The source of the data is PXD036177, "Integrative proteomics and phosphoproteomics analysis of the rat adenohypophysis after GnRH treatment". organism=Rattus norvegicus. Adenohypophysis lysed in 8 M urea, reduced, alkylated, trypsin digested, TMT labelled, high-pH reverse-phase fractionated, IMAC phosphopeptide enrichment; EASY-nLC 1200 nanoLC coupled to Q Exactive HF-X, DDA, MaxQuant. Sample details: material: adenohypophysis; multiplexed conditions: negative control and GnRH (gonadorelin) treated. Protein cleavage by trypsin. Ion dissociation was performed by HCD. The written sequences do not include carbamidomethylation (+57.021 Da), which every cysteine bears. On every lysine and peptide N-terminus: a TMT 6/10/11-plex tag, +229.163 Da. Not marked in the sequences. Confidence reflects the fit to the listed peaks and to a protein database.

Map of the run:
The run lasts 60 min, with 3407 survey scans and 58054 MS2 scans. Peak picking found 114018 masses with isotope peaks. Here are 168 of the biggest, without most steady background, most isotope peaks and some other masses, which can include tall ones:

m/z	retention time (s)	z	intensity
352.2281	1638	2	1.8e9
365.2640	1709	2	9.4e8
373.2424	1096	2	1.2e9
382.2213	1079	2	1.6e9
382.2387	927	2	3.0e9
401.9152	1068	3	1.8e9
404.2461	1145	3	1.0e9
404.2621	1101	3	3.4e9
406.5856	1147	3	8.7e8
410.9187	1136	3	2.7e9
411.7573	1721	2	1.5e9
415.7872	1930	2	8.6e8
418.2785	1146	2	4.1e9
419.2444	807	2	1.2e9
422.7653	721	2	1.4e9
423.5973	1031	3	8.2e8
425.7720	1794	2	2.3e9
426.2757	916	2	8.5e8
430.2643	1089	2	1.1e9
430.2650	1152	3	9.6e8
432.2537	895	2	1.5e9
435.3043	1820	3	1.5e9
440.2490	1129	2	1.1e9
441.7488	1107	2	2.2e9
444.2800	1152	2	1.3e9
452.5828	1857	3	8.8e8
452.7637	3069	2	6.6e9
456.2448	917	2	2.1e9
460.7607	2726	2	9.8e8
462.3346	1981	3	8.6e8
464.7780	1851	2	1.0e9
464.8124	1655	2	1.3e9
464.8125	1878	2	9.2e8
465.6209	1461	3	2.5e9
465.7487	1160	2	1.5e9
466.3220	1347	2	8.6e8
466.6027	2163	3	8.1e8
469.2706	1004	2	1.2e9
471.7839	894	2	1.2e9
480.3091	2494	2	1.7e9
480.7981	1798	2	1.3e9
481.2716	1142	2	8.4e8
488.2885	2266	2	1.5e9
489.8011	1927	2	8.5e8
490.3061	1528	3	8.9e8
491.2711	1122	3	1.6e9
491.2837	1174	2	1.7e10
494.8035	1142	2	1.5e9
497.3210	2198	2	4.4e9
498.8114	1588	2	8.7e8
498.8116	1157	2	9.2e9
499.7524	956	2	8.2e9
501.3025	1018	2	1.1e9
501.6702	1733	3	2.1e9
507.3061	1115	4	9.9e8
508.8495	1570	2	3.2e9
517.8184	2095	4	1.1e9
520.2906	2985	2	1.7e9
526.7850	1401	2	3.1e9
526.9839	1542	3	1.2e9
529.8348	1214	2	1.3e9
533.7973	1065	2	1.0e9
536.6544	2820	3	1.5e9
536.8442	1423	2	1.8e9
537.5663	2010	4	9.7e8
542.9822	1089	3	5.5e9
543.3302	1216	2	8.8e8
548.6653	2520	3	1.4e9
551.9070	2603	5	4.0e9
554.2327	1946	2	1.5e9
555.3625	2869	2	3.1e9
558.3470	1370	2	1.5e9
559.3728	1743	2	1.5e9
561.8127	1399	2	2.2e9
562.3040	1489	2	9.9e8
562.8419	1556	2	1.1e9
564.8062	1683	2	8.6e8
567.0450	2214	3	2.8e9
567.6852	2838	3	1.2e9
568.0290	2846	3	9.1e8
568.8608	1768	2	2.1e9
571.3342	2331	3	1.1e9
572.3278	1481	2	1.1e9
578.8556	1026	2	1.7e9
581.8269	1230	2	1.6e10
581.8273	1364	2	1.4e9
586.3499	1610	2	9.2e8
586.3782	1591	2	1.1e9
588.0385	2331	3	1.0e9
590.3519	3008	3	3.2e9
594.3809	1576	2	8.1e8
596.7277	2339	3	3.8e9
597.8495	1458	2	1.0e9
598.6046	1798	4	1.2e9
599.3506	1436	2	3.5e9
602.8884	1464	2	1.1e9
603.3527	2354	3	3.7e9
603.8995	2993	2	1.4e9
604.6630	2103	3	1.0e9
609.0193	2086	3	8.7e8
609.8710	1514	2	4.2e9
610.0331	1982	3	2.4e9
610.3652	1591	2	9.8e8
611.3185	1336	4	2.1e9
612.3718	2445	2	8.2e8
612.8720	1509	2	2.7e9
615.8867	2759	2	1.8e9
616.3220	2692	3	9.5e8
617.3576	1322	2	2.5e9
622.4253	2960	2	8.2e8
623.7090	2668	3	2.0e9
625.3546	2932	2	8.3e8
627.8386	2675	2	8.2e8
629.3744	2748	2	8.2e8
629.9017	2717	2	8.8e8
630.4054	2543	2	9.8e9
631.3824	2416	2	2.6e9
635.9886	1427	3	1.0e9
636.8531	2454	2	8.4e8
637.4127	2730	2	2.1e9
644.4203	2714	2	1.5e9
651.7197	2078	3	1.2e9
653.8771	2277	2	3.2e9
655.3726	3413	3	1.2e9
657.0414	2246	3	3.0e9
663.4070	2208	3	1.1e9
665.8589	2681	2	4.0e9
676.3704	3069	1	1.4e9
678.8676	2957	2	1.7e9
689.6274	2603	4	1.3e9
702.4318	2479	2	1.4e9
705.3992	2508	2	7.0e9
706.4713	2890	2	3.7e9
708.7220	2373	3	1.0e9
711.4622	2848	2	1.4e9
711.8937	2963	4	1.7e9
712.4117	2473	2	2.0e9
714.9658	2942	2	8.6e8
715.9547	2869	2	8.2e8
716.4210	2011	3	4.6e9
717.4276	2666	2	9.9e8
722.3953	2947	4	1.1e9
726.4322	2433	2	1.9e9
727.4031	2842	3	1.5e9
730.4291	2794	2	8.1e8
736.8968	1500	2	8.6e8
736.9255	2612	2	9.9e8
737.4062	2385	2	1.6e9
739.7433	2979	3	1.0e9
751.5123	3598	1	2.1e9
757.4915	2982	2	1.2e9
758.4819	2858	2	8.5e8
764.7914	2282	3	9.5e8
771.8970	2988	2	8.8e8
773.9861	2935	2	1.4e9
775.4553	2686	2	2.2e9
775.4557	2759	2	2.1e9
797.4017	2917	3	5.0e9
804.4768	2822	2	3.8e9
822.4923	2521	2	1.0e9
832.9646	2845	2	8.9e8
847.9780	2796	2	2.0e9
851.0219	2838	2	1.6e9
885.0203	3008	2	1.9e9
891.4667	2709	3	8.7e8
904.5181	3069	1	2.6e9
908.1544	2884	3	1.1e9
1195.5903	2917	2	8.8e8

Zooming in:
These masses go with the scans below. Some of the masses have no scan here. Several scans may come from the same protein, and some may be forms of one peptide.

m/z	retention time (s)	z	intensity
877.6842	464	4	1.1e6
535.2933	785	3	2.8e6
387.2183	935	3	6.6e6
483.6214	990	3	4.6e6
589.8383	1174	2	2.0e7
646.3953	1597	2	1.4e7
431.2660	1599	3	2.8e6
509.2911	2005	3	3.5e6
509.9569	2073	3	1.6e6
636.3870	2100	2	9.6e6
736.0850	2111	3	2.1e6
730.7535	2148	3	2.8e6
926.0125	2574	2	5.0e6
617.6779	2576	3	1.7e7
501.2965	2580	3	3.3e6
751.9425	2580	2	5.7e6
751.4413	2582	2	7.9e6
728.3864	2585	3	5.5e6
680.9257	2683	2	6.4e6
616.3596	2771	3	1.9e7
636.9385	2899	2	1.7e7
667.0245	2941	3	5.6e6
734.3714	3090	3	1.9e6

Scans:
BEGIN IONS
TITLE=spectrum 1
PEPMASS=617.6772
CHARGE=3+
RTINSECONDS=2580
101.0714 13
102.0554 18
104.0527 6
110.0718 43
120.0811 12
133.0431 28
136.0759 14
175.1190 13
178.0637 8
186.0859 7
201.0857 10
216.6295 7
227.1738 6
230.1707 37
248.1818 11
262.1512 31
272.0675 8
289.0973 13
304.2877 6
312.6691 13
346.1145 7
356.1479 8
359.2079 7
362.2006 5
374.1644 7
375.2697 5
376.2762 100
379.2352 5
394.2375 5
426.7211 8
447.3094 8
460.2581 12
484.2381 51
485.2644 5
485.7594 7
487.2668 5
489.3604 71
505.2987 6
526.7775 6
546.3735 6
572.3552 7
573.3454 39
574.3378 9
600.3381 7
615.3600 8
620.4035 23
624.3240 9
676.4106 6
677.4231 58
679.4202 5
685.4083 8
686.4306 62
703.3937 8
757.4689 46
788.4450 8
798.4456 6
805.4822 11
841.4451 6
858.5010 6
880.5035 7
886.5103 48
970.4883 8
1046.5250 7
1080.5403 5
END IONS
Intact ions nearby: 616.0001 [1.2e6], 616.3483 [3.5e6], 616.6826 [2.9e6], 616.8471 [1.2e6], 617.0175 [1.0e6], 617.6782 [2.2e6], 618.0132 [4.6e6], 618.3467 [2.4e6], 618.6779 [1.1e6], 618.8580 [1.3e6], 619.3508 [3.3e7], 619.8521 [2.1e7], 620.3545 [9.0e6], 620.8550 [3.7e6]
Peak labels:
- y1 +K, 376.28
- y2 +I, 489.36
- y3 +M, 620.40
- y4 +G, 677.42
- y5 +Q, 805.48
- b2 +ET, 460.26
- b3 +I, 573.35
- b4 +L, 686.43
- b5 +A, 757.47
- b6 +E, 886.51
- QG internal, 186.09
- AE internal, 201.09
- IL internal, 227.17
- CQ internal, 289.10
- imm. Q, 101.07
- imm. E, 102.06
- imm. M, 104.05
- imm. C(cam), 133.04
- whole tag, 230.17
Shortlist:
1) ETILAECQGMIK: 0.99
From: Cullin-5 (Cul5, Q9JJ31)

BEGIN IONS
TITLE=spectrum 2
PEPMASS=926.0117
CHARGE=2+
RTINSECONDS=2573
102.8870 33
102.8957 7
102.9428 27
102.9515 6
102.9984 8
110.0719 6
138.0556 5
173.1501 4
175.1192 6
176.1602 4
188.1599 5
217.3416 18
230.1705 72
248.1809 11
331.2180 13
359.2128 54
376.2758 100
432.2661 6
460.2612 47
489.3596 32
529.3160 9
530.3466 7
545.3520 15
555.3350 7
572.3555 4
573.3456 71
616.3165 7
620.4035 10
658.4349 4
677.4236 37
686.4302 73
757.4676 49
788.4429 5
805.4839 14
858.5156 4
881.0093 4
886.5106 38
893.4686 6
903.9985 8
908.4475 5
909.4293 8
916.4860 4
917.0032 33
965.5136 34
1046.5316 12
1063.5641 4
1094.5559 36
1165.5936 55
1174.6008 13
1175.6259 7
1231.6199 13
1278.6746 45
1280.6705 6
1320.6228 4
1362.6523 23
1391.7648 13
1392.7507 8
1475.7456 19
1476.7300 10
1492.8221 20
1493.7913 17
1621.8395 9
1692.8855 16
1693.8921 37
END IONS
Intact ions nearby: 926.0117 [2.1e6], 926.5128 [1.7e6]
Same neutral mass as scan 1, in a different charge state and at about the same time. The peaks in common include scan 1's b4, b5, b6, y1, y2, y3, y4 and y5.
Peak labels:
- y1 +K, 376.28
- y2 +I, 489.36
- y3 +M, 620.40
- y4 +G, 677.42
- y5 +Q, 805.48
- y6 +C, 965.51
- y7 +E, 1094.56
- y8 +A, 1165.59
- y9 +L, 1278.67
- y10 +I, 1391.76
- y11 +T, 1492.82
- b1 +E, 359.21
- b2 +T, 460.26
- b3 +I, 573.35
- b4 +L, 686.43
- b5 +A, 757.47
- b6 +E, 886.51
- b7 +C, 1046.53
- b8 +Q, 1174.60
- b9 +G, 1231.62
- b10 +M, 1362.65
- b11 +I, 1475.75
- b3-H2O, 555.34
- a1, 331.22
- a2, 432.27
- a3, 545.35
- a4, 658.43
- a6, 858.52
- prec-H2O(2+), 917.00
- whole tag, 230.17
Shortlist:
1) ETILAECQGMIK: 0.99
From: Cullin-5 (Cul5, Q9JJ31)

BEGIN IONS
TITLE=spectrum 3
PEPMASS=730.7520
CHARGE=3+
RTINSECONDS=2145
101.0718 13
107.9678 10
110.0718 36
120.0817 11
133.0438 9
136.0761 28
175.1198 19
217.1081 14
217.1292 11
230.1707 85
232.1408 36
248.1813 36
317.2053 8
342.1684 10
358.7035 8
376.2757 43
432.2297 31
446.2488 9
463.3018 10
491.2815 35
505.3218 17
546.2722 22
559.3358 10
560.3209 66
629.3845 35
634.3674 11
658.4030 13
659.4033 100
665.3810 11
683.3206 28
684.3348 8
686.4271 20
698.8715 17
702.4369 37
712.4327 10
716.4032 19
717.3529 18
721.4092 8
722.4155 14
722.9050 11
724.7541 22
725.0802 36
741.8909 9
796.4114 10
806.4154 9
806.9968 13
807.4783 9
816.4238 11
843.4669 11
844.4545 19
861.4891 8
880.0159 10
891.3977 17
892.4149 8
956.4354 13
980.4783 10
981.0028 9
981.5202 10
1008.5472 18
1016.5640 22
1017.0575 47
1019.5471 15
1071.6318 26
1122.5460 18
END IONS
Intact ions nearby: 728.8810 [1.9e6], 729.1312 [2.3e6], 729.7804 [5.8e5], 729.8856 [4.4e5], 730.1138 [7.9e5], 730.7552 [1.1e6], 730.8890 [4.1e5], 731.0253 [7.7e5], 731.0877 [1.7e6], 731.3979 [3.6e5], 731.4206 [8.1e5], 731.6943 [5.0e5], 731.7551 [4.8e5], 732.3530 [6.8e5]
Peak labels:
- y1 +K, 376.28
- y2 +E, 505.32
- y3 +E, 634.37
- y5 +NL, 861.49
- y7 +PL, 1071.63
- y10(2+) +QW[Oxidation]K, 880.02
- b1 +S, 317.21
- b2 +D, 432.23
- b5(2+) +QW[Oxidation]K, 560.32
- b7(2+) +PL, 665.38
- b8(2+) +N, 722.42
- b10(2+) +LE, 843.47
- y5-NH3, 844.45
- y9-H2O(2+), 807.00
- y9-NH3(2+), 807.48
- prec-H2O(3+), 724.75
- prec-NH3(3+), 725.08
- imm. Q, 101.07
- whole tag, 230.17
Shortlist:
1) SDQW[Oxidation]KPLNLEEK: 0.75
2) something else: 0.25
From: Eukaryotic translation initiation factor 4 gamma 1 (Eif4g1, D3ZU13), if the peptide is right

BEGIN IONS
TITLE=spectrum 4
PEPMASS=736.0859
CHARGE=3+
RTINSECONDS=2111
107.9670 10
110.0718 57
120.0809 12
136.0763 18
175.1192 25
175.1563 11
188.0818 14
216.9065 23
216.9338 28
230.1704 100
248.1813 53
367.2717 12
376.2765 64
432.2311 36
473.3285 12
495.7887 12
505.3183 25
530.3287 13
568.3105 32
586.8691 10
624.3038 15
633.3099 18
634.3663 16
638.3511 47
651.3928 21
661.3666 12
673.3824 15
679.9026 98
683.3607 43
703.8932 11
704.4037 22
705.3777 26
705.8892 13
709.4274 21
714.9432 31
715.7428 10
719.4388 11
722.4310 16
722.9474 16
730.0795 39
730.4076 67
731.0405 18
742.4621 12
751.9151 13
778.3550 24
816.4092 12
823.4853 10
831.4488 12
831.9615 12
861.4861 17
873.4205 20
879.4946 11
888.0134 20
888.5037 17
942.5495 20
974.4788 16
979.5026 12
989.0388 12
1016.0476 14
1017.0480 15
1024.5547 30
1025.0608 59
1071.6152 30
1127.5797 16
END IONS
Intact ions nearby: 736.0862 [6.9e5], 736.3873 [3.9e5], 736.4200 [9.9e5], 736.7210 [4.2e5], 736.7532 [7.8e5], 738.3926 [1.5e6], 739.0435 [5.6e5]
Peak labels:
- y1 +K, 376.28
- y2 +E, 505.32
- y3 +E, 634.37
- y5 +NL, 861.49
- y7 +PL, 1071.62
- y8(2+) +K, 714.94
- y10(2+) +QW[Dioxidation], 888.01
- b2 +SD, 432.23
- b4 +QW[Dioxidation], 778.36
- b5(2+) +K, 568.31
- b7(2+) +PL, 673.38
- b8(2+) +N, 730.41
- y10-NH3(2+), 879.49
- prec-H2O(3+), 730.08
- whole tag, 230.17
Shortlist:
1) SDQW[Dioxidation]KPLNLEEK: 0.90
From: Eukaryotic translation initiation factor 4 gamma 1 (Eif4g1, D3ZU13)

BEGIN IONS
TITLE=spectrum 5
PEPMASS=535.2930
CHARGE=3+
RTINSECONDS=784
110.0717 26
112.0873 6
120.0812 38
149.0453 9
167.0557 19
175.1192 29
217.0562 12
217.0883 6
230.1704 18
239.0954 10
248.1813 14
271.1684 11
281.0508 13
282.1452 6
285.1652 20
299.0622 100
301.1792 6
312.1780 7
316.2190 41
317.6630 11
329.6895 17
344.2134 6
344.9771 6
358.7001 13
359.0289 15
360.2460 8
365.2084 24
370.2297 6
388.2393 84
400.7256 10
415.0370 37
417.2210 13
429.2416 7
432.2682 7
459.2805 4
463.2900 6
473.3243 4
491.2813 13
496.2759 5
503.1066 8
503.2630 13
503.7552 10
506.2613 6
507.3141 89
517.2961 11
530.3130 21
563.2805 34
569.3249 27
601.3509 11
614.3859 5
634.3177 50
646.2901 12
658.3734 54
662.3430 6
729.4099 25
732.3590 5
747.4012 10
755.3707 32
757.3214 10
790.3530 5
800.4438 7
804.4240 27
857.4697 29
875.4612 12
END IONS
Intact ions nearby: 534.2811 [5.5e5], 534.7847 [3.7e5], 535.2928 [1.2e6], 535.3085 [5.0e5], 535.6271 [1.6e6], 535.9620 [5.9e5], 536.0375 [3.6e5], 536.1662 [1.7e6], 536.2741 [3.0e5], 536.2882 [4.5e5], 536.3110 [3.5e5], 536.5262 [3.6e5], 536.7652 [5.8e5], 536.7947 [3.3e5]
Peak labels:
- y1 +R, 175.12
- y2 +H, 312.18
- y4 +GH, 506.26
- y5 +G, 563.28
- y5(2+), 282.15
- y6 +A, 634.32
- y6(2+), 317.66
- y7 +L, 747.40
- y8 +G, 804.42
- y9 +A, 875.46
- b3 +AAS, 459.28
- b4 +A, 530.31
- b5 +A, 601.35
- b6 +G, 658.37
- b7 +A, 729.41
- b8 +A, 800.44
- b9 +G, 857.47
- imm. H, 110.07
- imm. R-NH3, 112.09
- whole tag, 230.17
Shortlist:
1) AASAAGAAGLAGGHHR: 0.98
From: General transcription factor IIE subunit 1 (Gtf2e1, A6IR94)

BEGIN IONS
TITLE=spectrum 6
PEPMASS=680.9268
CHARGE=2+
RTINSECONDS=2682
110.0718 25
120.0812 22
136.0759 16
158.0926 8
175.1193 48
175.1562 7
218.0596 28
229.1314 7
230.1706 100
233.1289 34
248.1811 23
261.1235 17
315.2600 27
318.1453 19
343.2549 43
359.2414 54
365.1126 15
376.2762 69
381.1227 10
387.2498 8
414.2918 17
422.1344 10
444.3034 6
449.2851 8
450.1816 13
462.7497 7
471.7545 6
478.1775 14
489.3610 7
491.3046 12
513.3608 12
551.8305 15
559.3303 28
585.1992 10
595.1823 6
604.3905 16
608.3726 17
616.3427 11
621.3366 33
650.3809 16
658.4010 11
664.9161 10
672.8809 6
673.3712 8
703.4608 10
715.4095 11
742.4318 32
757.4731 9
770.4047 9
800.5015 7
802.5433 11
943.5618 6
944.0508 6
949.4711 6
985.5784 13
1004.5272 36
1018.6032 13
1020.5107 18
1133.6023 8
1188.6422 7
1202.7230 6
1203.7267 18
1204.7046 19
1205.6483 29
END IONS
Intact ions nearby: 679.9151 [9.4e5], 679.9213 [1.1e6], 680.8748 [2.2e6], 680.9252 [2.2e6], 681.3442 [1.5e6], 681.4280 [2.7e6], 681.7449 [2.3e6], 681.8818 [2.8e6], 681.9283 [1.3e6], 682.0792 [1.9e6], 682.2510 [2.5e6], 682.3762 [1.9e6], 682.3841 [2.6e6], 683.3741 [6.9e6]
Peak labels:
- y1 +K, 376.28
- y2 +D, 491.30
- y3 +L, 604.39
- y4 +V, 703.46
- y7 +TDV, 1018.60
- b1 +I, 343.25
- b2 +T, 444.30
- b3 +D, 559.33
- b4 +V, 658.40
- b5 +V, 757.47
- b7 +LD, 985.58
- a1, 315.26
- whole tag, 230.17
Shortlist:
1) ITDVVLDK: 0.99
From: Eukaryotic translation initiation factor 4 gamma 1 (Eif4g1, D3ZU13)

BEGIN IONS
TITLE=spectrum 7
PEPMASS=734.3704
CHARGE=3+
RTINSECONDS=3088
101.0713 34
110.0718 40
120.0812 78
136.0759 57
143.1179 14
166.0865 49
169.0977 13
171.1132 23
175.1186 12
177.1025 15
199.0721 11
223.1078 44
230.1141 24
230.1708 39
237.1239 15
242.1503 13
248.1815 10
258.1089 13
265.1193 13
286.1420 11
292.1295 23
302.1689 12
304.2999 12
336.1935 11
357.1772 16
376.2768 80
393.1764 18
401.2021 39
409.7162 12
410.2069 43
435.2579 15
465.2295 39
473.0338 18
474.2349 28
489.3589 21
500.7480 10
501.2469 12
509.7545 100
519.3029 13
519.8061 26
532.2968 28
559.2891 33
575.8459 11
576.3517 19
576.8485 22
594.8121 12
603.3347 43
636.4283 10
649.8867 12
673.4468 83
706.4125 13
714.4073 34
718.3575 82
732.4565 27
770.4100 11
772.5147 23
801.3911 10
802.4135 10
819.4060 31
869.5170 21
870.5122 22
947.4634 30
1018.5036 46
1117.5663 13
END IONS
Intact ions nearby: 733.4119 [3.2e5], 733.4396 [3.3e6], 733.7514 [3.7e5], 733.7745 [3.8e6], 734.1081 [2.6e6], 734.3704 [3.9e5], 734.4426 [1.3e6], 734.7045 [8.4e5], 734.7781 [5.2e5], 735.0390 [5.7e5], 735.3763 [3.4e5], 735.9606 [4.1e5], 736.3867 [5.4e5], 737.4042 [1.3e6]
Peak labels:
- y1 +F, 166.09
- y2 +G, 223.11
- y3 +L, 336.19
- b4, 532.30
- b5 +A, 603.33
- b6 +D, 718.36
- b7 +T, 819.41
- b8 +Q, 947.46
- b9 +A, 1018.50
- b10 +V, 1117.57
- b7-H2O, 801.39
- SAA internal, 230.11
- AVA internal, 242.15
- AAD internal, 258.11
- VAD internal, 286.14
- AVAD internal, 357.18
- TYQ internal, 393.18
- imm. Q, 101.07
- imm. F, 120.08
- imm. Y, 136.08
- whole tag, 230.17
Shortlist:
1) SGSAADTQAVADAVTYQLGF: 0.99
From: Proteasome subunit beta type-6 (Psmb6, P28073)

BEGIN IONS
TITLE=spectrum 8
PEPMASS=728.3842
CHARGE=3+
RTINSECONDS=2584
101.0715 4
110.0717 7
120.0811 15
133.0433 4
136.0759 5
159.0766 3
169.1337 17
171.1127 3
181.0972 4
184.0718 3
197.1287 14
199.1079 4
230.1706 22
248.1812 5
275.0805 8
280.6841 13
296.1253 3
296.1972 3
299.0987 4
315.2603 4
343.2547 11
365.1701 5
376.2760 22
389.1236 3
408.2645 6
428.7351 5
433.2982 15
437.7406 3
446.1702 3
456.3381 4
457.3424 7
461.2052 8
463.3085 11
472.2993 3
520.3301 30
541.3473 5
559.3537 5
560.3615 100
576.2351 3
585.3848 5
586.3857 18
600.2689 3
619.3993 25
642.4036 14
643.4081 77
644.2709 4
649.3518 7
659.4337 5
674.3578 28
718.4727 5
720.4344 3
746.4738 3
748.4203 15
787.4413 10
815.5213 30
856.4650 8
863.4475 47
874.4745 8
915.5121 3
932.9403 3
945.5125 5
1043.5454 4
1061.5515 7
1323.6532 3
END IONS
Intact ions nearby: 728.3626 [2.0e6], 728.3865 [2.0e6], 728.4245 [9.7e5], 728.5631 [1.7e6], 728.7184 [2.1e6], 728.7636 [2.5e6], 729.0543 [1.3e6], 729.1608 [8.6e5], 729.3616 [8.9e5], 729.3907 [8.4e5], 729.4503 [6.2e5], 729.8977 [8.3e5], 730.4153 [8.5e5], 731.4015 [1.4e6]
Peak labels:
- y1 +K, 376.28
- y2 +S, 463.31
- y3 +P, 560.36
- y3(2+), 280.68
- y4 +V, 659.43
- b4, 649.35
- b5 +V, 748.42
- b6 +D, 863.45
- b8 +PT, 1061.55
- b10 +FD, 1323.65
- y4-NH3, 642.40
- b8-H2O, 1043.55
- DPTF internal, 461.21
- imm. F, 120.08
- whole tag, 230.17
Shortlist:
1) AFNSVDPTFDNSVPSK: 0.99
From: DnaJ homolog subfamily C member 2 (Dnajc2, Q7TQ20)
Probable co-eluting peptide: LESDISAQTEYCHTPCTVNCNIPVVSGK, 5+, precursor 728.36. Ions: y2 433.30, b2 472.30, y3 520.33, y4 619.40, b4 674.36, b5 787.44, y6 815.52, b6 874.47, b7 945.51

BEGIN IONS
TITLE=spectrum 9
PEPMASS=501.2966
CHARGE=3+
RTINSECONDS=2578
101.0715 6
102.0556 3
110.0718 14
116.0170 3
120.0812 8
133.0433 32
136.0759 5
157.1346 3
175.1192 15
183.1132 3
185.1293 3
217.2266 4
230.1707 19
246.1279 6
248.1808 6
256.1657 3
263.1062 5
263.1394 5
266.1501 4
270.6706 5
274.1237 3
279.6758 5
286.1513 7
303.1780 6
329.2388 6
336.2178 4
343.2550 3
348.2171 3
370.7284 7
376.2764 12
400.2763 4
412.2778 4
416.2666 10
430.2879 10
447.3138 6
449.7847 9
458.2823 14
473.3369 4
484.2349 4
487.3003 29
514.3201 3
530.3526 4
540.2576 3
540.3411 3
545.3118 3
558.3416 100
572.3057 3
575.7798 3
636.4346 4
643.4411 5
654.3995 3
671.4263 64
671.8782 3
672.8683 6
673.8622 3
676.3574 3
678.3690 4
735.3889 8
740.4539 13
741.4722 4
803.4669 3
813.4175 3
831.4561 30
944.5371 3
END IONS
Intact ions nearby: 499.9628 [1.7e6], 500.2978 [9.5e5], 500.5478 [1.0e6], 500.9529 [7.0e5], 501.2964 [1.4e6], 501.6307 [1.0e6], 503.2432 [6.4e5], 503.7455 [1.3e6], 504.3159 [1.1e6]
Peak labels:
- y1 +R, 175.12
- y2 +Q, 303.18
- y3 +I, 416.27
- y4 +A, 487.30
- y5(2+) +A, 279.68
- y6(2+) +L, 336.22
- b1 +V, 329.24
- b2 +T, 430.29
- b3 +Q, 558.34
- b4 +L, 671.43
- b5 +C, 831.46
- b6 +L, 944.54
- y2-NH3, 286.15
- b2-H2O, 412.28
- b3-H2O, 540.34
- b4-NH3, 654.40
- a3, 530.35
- a5, 803.47
- LA-CO internal, 157.13
- LA internal, 185.13
- LC-CO internal, 246.13
- LAA internal, 256.17
- LC internal, 274.12
- imm. Q, 101.07
- imm. C(cam), 133.04
- whole tag, 230.17
Shortlist:
1) VTQLCLAAIQR: 0.99
From: Protein MON2 homolog (Mon2, D3ZCG3)

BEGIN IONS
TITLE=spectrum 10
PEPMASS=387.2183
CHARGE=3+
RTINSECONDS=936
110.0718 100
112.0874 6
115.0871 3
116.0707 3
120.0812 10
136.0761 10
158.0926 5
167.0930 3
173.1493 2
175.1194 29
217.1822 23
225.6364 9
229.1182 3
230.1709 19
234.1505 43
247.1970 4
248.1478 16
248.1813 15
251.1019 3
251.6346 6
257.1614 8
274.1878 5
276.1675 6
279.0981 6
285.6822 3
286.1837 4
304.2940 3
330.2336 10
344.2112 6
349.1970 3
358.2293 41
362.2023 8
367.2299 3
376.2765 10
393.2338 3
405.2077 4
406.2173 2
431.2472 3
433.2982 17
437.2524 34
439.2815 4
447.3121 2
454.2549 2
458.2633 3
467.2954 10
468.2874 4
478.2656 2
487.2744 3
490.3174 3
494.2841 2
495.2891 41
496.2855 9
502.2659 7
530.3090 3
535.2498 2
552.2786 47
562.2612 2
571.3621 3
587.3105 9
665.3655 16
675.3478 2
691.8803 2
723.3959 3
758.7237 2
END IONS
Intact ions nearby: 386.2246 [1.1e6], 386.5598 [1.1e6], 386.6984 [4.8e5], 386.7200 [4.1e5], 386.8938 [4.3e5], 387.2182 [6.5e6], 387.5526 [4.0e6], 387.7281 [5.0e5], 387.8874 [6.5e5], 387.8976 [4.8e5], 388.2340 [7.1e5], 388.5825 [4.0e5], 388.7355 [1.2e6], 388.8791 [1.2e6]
Peak labels:
- y1 +R, 175.12
- y2 +V, 274.19
- y3 +Y, 437.25
- y4 +D, 552.28
- y5 +L, 665.37
- b1 +Q, 358.23
- b2 +H, 495.29
- b2(2+), 248.15
- b4 +LD, 723.40
- b4(2+), 362.20
- y1-NH3, 158.09
- y2-NH3, 257.16
- y4-NH3, 535.25
- b2-NH3, 478.27
- a1, 330.23
- a2, 467.30
- LD internal, 229.12
- DY-CO internal, 251.10
- DY internal, 279.10
- imm. H, 110.07
- imm. R-NH3, 112.09
- imm. Y, 136.08
- whole tag, 230.17
Shortlist:
1) QHLDYVR: 0.99
From: trans-L-3-hydroxyproline dehydratase (L3hypdh, A6HC29)

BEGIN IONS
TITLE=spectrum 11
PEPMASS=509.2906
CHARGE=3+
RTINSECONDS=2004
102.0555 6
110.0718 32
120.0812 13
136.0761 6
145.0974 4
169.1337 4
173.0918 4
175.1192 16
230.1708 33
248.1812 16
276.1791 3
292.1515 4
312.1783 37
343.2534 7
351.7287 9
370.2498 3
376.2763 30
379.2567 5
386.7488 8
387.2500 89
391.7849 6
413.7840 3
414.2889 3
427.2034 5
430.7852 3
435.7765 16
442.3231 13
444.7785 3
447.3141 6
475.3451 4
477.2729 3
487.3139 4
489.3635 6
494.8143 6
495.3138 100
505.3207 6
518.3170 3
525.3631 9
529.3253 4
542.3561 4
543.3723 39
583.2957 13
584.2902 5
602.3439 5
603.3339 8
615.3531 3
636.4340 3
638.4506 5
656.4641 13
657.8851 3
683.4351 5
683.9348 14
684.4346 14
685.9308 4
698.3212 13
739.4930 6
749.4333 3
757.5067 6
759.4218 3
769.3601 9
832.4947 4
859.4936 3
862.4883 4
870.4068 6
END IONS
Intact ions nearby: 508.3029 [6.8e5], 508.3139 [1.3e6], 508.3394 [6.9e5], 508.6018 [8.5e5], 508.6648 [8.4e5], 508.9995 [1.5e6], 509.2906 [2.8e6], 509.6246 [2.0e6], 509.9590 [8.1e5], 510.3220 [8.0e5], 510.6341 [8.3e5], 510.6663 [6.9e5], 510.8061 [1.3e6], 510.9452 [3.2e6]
Peak labels:
- y1 +R, 175.12
- y2 +H, 312.18
- y3 +D, 427.20
- y5 +GV, 583.30
- y5(2+), 292.15
- y6 +D, 698.32
- y7 +A, 769.36
- y8 +T, 870.41
- b1 +L, 343.25
- b2 +V, 442.32
- b3 +T, 543.37
- b5 +IT, 757.51
- b3-H2O, 525.36
- b4-H2O, 638.45
- b5-H2O, 739.49
- imm. H, 110.07
- whole tag, 230.17
Shortlist:
1) LVTITADGVDHR: 0.99
From: Proteasome subunit beta type-9 (Psmb9, P28077)

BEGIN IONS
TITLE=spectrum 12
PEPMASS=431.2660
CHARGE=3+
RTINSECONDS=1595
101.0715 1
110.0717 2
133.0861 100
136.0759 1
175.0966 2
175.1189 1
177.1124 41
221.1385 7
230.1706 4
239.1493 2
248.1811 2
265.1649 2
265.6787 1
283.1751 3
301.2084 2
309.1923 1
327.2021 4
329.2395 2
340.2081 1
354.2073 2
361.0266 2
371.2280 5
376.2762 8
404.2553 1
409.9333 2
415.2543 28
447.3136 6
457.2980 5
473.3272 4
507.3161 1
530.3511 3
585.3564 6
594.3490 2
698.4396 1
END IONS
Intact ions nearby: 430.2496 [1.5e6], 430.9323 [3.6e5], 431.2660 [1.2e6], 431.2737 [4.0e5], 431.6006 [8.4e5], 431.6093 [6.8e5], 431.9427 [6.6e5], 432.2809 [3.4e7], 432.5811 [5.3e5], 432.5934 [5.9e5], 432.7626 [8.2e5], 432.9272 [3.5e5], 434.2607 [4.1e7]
Peak labels:
- y1 +K, 376.28
- y2 +A, 447.31
- y3 +M[Oxidation], 594.35
- b1 +V, 329.24
- b2 +Q, 457.30
- b3 +Q, 585.36
- b4 +L, 698.44
- y3-CH4SO, 530.35
- prec-CH4SO(3+), 409.93
- imm. Q, 101.07
- whole tag, 230.17
Shortlist:
1) VQQLM[Oxidation]AK: 0.90
From: Eukaryotic translation initiation factor 4 gamma 1 (Eif4g1, D3ZU13)

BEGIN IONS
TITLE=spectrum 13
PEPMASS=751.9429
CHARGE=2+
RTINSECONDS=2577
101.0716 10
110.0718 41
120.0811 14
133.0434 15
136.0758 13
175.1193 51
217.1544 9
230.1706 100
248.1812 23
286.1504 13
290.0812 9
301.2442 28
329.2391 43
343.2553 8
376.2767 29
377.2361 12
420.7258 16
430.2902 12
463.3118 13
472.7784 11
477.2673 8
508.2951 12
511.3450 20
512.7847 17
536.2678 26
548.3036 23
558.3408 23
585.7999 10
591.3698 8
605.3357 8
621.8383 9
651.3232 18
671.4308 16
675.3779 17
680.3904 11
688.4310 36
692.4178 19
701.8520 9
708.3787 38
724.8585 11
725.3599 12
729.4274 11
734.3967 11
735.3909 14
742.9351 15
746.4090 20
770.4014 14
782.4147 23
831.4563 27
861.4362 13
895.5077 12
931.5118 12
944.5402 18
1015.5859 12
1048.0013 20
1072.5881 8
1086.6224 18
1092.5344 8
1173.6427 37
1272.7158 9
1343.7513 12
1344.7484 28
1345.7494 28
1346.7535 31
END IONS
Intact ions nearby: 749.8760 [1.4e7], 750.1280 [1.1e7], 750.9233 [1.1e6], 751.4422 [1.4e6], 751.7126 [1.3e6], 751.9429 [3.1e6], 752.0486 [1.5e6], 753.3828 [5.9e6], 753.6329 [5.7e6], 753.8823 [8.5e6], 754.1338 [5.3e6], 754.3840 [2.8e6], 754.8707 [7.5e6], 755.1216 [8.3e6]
Peak labels:
- y1 +R, 175.12
- y8(2+), 472.78
- y9 +Q, 1072.59
- y10 +T, 1173.64
- b1 +V, 329.24
- b2 +T, 430.29
- b3 +Q, 558.34
- b4 +L, 671.43
- b5 +C, 831.46
- b6 +L, 944.54
- b7 +A, 1015.59
- b8 +A, 1086.62
- y2-NH3, 286.15
- a1, 301.24
- prec-NH3(2+), 742.94
- imm. Q, 101.07
- imm. C(cam), 133.04
- whole tag, 230.17
Shortlist:
1) VTQLCLAAIQR via the M+1 peak: 0.99
From: Protein MON2 homolog (Mon2, D3ZCG3)

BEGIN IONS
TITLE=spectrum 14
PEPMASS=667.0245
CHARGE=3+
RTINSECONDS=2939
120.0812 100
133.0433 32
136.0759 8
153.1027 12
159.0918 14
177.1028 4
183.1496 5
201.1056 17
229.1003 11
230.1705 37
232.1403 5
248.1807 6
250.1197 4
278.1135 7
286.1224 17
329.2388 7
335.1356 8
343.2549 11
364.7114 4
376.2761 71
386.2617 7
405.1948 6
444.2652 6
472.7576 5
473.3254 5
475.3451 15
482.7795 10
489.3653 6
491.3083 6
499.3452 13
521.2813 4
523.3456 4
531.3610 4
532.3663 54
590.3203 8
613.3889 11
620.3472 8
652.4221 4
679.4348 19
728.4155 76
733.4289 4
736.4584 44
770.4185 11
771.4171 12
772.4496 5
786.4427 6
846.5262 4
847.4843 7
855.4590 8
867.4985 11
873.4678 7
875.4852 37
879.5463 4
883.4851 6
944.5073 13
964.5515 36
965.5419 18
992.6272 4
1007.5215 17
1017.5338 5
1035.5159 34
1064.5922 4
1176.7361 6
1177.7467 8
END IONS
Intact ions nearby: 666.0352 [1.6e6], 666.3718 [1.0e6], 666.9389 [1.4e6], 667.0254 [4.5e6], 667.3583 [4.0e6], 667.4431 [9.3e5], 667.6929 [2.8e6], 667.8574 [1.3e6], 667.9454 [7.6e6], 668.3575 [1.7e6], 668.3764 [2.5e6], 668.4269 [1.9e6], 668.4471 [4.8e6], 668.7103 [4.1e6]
Peak labels:
- y1 +K, 376.28
- y2 +V, 475.35
- y3 +G, 532.37
- y4 +F, 679.43
- y5 +G, 736.46
- y6 +M, 867.50
- y7 +P, 964.55
- y7(2+), 482.78
- b1 +V, 329.24
- b2 +G, 386.26
- b3 +I, 499.35
- b4 +N, 613.39
- b5 +D, 728.42
- b6 +F, 875.49
- b7 +C, 1035.52
- a6, 847.48
- a7, 1007.52
- PM-CO internal, 201.11
- PM internal, 229.10
- PMG internal, 286.12
- imm. F, 120.08
- imm. C(cam), 133.04
- whole tag, 230.17
Shortlist:
1) VGINDFCPMGFGVK: 0.99
From: Biglycan (Bgn, P47853)

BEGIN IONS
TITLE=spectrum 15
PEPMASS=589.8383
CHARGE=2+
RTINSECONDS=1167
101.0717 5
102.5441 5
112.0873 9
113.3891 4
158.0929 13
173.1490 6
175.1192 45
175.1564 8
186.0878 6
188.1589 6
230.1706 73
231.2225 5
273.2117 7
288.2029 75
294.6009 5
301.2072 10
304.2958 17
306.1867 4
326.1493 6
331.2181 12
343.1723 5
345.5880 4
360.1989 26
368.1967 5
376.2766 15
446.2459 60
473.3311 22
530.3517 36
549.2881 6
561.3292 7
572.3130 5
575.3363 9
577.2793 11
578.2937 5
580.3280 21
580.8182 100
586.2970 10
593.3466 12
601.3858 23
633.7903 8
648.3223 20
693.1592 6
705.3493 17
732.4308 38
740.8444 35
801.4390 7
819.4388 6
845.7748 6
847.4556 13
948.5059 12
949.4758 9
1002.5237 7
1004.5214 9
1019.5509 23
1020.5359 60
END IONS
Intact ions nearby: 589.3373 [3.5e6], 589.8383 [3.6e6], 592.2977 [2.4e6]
Peak labels: nothing assigned
Shortlist: unassigned

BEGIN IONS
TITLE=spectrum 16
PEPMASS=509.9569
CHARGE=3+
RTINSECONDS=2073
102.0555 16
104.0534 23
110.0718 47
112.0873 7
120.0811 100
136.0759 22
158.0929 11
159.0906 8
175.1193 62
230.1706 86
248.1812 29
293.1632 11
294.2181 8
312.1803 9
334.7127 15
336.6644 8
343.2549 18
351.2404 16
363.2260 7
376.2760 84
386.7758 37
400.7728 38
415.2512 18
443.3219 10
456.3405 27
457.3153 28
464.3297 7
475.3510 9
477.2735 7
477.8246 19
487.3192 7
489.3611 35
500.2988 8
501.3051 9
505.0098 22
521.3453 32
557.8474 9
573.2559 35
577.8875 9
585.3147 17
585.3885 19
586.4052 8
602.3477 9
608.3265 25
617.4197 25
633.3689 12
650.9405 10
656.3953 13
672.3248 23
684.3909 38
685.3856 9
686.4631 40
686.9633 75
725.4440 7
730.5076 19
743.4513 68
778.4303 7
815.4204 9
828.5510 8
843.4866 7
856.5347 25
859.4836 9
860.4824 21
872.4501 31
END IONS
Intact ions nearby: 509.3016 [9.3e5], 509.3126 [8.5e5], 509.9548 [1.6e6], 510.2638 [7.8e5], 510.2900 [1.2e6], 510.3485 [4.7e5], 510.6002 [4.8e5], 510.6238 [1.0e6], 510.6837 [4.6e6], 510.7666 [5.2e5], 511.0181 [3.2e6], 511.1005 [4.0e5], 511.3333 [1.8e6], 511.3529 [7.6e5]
Peak labels:
- y1 +R, 175.12
- y2 +H, 312.18
- y4 +NM[Oxidation], 573.26
- y5 +V, 672.32
- y5(2+), 336.66
- b1 +L, 343.25
- b2 +L, 456.34
- b3 +E, 585.39
- b5 +TG, 743.45
- b6 +L, 856.53
- y1-NH3, 158.09
- y5-CH4SO, 608.33
- y7-CH4SO, 778.43
- b5-H2O, 725.44
- imm. E, 102.06
- imm. M, 104.05
- imm. H, 110.07
- imm. R-NH3, 112.09
- whole tag, 230.17
Shortlist:
1) LLETGLVNM[Oxidation]HR: 0.99
From: Protein MON2 homolog (Mon2, D3ZCG3)

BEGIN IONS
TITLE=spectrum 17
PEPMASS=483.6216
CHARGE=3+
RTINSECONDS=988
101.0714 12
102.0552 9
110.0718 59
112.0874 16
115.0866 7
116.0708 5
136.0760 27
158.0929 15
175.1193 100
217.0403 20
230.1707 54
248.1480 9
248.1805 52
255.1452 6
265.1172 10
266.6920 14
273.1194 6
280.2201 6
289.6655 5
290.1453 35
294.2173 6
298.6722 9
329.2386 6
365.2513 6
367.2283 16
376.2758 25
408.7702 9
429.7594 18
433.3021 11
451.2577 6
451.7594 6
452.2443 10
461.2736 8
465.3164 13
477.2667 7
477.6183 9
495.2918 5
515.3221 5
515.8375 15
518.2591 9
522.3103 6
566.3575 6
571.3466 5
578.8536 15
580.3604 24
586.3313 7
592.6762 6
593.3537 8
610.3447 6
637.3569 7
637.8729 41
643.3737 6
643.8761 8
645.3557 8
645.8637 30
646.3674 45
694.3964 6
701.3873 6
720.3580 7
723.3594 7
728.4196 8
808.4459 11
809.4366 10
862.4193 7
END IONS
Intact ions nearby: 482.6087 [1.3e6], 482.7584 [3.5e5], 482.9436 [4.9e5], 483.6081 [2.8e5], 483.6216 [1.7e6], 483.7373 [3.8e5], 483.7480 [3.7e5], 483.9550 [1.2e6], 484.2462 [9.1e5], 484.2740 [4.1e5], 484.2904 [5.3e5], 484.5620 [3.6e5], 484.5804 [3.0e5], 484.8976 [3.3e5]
Peak labels:
- y1 +R, 175.12
- y2 +D, 290.15
- y6, 720.36
- y8 +AA, 862.42
- b1(2+) +K, 294.22
- b3(2+) +AA, 365.25
- b4(2+) +S, 408.77
- b5(2+) +L, 465.32
- b6(2+) +T, 515.84
- b7(2+) +E, 580.36
- b8(2+) +D, 637.87
- y1-NH3, 158.09
- y2-NH3, 273.12
- b7-H2O(2+), 571.35
- prec-H2O(3+), 477.62
- imm. E, 102.06
- imm. R-NH3, 112.09
- whole tag, 230.17
Shortlist:
1) KAASLTEDR: 0.99
From: Eukaryotic translation initiation factor 4 gamma 1 (Eif4g1, D3ZU13)

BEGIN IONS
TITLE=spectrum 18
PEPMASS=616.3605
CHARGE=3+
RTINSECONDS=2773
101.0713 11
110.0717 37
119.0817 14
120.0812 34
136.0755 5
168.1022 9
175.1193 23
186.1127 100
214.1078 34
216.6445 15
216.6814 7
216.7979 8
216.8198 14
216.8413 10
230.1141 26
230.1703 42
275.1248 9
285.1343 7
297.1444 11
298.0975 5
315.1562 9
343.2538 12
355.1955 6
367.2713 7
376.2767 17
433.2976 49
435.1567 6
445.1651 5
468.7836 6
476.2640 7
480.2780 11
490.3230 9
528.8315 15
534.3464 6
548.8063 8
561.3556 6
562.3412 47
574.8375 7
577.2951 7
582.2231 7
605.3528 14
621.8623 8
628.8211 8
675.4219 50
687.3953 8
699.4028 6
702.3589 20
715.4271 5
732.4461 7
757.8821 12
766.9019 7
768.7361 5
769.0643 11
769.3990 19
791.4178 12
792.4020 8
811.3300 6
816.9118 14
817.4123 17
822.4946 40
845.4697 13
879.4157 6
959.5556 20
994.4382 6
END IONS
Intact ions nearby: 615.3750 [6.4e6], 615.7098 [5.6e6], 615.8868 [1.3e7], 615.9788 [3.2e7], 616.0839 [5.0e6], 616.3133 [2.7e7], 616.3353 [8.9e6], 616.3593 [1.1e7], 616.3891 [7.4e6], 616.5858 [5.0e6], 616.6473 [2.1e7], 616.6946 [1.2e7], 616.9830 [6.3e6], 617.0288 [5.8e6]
Peak labels:
- y1 +R, 175.12
- y5, 699.40
- y6(2+) +K, 528.83
- y8(2+) +AD, 621.86
- b2 +FL, 490.32
- b3 +D, 605.35
- b5 +AD, 791.42
- b6(2+) +K, 574.84
- b8(2+) +PQ, 687.40
- imm. Q, 101.07
- imm. F, 120.08
- whole tag, 230.17
Shortlist:
1) FLDADKPQWLR: 0.90
From: Protein MON2 homolog (Mon2, D3ZCG3)

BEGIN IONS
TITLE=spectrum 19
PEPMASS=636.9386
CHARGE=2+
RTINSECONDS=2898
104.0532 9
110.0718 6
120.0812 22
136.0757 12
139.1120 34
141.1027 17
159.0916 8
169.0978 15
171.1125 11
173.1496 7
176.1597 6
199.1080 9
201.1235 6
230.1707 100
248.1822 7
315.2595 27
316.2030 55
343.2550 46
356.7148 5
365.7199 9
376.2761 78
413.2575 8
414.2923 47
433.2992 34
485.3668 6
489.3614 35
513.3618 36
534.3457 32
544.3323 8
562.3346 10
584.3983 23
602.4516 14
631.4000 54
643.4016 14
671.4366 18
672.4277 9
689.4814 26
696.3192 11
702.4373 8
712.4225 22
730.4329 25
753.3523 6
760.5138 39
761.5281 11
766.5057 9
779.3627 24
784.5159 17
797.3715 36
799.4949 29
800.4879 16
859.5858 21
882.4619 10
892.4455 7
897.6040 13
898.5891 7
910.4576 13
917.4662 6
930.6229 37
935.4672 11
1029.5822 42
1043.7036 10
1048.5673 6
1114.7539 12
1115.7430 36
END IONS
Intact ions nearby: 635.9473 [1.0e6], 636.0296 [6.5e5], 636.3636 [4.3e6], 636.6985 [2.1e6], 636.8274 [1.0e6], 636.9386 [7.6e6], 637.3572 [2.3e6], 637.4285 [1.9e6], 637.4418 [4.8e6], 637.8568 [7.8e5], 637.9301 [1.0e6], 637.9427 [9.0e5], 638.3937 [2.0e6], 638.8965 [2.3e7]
Peak labels:
- y1 +K, 376.28
- y2 +L, 489.36
- y3 +L, 602.45
- y4 +S, 689.48
- y5 +A, 760.51
- y6 +V, 859.59
- y7 +A, 930.62
- b1 +L, 343.26
- b2 +A, 414.29
- b3 +V, 513.36
- b4 +A, 584.40
- b5 +S, 671.44
- b6 +L, 784.52
- b7 +L, 897.60
- b6-H2O, 766.51
- a1, 315.26
- a3, 485.37
- whole tag, 230.17
Shortlist:
1) LAVASLLK: 0.99
From: Protein MON2 homolog (Mon2, D3ZCG3)

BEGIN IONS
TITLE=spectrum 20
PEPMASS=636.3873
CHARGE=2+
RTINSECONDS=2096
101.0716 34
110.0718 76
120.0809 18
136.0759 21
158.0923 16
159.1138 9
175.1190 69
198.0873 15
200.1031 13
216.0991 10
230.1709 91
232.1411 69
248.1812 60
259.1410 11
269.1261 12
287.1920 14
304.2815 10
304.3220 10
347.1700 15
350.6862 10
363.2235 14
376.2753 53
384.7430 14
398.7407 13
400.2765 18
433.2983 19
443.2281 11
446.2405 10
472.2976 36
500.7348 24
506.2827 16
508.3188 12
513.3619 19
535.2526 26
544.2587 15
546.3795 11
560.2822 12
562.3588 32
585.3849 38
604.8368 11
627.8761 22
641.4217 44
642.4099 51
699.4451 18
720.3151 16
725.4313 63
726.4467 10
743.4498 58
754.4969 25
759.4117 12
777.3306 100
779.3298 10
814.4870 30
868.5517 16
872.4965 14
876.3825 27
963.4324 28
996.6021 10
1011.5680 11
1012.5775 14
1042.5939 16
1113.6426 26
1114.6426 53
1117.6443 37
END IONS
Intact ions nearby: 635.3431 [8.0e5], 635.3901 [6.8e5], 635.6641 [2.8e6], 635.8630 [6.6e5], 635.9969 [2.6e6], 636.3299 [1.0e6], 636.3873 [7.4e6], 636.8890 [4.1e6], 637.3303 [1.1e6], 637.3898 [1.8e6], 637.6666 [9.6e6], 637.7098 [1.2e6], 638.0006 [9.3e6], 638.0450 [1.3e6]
Peak labels:
- y1 +R, 175.12
- y6, 759.41
- y7 +L, 872.50
- b1 +G, 287.19
- b2 +L, 400.28
- b3 +L, 513.36
- b4 +Q, 641.42
- b5 +L, 754.50
- b6 +N, 868.55
- b7 +Q, 996.60
- y1-NH3, 158.09
- y2-NH3, 259.14
- prec-NH3(2+), 627.88
- imm. Q, 101.07
- whole tag, 230.17
Shortlist:
1) GLLQLNQTR: 0.99
From: trans-L-3-hydroxyproline dehydratase (L3hypdh, A6HC29)
Probable co-eluting peptide: EILGTAQSVGCNVDGR, 3+, precursor 635.66. Ions: y2 232.14, y3 347.17, b2 472.30, y5 560.28, b3 585.38, y6 720.32, b5 743.45, y7 777.33, b6 814.49, y9 963.43

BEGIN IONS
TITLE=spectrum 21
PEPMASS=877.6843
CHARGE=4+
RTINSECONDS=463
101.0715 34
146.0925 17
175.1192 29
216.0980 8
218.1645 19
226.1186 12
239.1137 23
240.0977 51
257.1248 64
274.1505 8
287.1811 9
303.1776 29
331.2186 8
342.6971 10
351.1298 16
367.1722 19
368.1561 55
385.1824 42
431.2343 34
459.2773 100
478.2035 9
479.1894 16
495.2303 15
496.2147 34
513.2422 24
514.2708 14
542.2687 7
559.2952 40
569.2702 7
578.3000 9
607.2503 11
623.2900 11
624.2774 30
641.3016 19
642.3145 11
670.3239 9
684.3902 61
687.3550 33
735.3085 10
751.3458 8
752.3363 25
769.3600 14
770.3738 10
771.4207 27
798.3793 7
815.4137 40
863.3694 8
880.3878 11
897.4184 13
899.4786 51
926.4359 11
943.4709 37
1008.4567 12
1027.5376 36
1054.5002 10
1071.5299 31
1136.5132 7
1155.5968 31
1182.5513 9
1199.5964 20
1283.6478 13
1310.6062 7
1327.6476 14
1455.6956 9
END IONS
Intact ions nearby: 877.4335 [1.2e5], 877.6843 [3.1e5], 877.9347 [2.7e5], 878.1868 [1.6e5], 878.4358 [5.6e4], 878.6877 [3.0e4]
Peak labels:
- y1 +R, 175.12
- y2 +Q, 303.18
- y3 +Q, 431.23
- y4 +Q, 559.30
- y5 +Q, 687.36
- y6 +Q, 815.41
- y7 +Q, 943.47
- y8 +Q, 1071.53
- y9 +Q, 1199.60
- y10 +Q, 1327.65
- y11 +Q, 1455.70
- b1 +T, 331.22
- b2 +Q, 459.28
- b4 +PQ, 684.39
- b5 +S, 771.42
- b6 +Q, 899.48
- b7 +Q, 1027.54
- b8 +Q, 1155.60
- b9 +Q, 1283.65
- y4-NH3, 542.27
- y5-NH3, 670.32
- y6-NH3, 798.38
- y8-NH3, 1054.50
- QS internal, 216.10
- QP internal, 226.12
- QQ internal, 257.12
- QQQ internal, 385.18
- QQQQ internal, 513.24
- PQSQQ internal, 569.27
- imm. Q, 101.07
Shortlist:
1) TQPQSQQQQQQQQQQQQQQQQQQQQR via the M+1 peak: 0.95
From: Cytoplasmic polyadenylation element binding protein 3 (Cpeb3, D4AD99)

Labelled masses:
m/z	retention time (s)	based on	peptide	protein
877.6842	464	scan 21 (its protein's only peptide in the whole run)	TQPQSQQQQQQQQQQQQQQQQQQQQR via the M+1 peak	Cpeb3 (rests on one peptide)
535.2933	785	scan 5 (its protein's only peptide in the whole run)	AASAAGAAGLAGGHHR	Gtf2e1 (rests on one peptide)
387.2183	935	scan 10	QHLDYVR	L3hypdh
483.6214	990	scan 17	KAASLTEDR	Eif4g1
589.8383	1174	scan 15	unknown	-
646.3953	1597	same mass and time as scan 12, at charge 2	VQQLM[Oxidation]AK	Eif4g1
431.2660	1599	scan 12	VQQLM[Oxidation]AK	Eif4g1
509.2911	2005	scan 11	LVTITADGVDHR	Psmb9
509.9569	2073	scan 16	LLETGLVNM[Oxidation]HR	Mon2
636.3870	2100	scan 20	GLLQLNQTR	L3hypdh
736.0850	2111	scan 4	SDQW[Dioxidation]KPLNLEEK	Eif4g1
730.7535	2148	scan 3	SDQW[Oxidation]KPLNLEEK (uncertain)	Eif4g1, if the peptide is right
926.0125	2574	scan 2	ETILAECQGMIK	Cul5
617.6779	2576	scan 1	ETILAECQGMIK	Cul5
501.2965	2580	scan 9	VTQLCLAAIQR	Mon2
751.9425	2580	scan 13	VTQLCLAAIQR via the M+1 peak	Mon2
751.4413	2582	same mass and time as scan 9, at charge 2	VTQLCLAAIQR	Mon2
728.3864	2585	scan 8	AFNSVDPTFDNSVPSK	Dnajc2
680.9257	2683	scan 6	ITDVVLDK	Eif4g1
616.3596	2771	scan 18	FLDADKPQWLR	Mon2
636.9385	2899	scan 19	LAVASLLK	Mon2
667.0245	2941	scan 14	VGINDFCPMGFGVK	Bgn
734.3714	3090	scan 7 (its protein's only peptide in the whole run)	SGSAADTQAVADAVTYQLGF	Psmb6 (rests on one peptide)

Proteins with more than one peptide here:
- Scans 4, 6, 12 and 17: 4 peptides of Eukaryotic translation initiation factor 4 gamma 1 (Eif4g1, D3ZU13). These scans cover residues 600-611, 638-645, 1023-1029 and 1207-1215 of its 1599 residues. Scan 3 may belong here too.
- Scans 9, 13, 16, 18 and 19: 4 peptides of Protein MON2 homolog (Mon2, D3ZCG3). These scans cover residues 82-92, 341-351, 795-805 and 1459-1466 of its 1715 residues.
- Scans 10 and 20: 2 peptides of trans-L-3-hydroxyproline dehydratase (L3hypdh, A6HC29). These scans cover residues 56-62 and 288-296 of its 354 residues.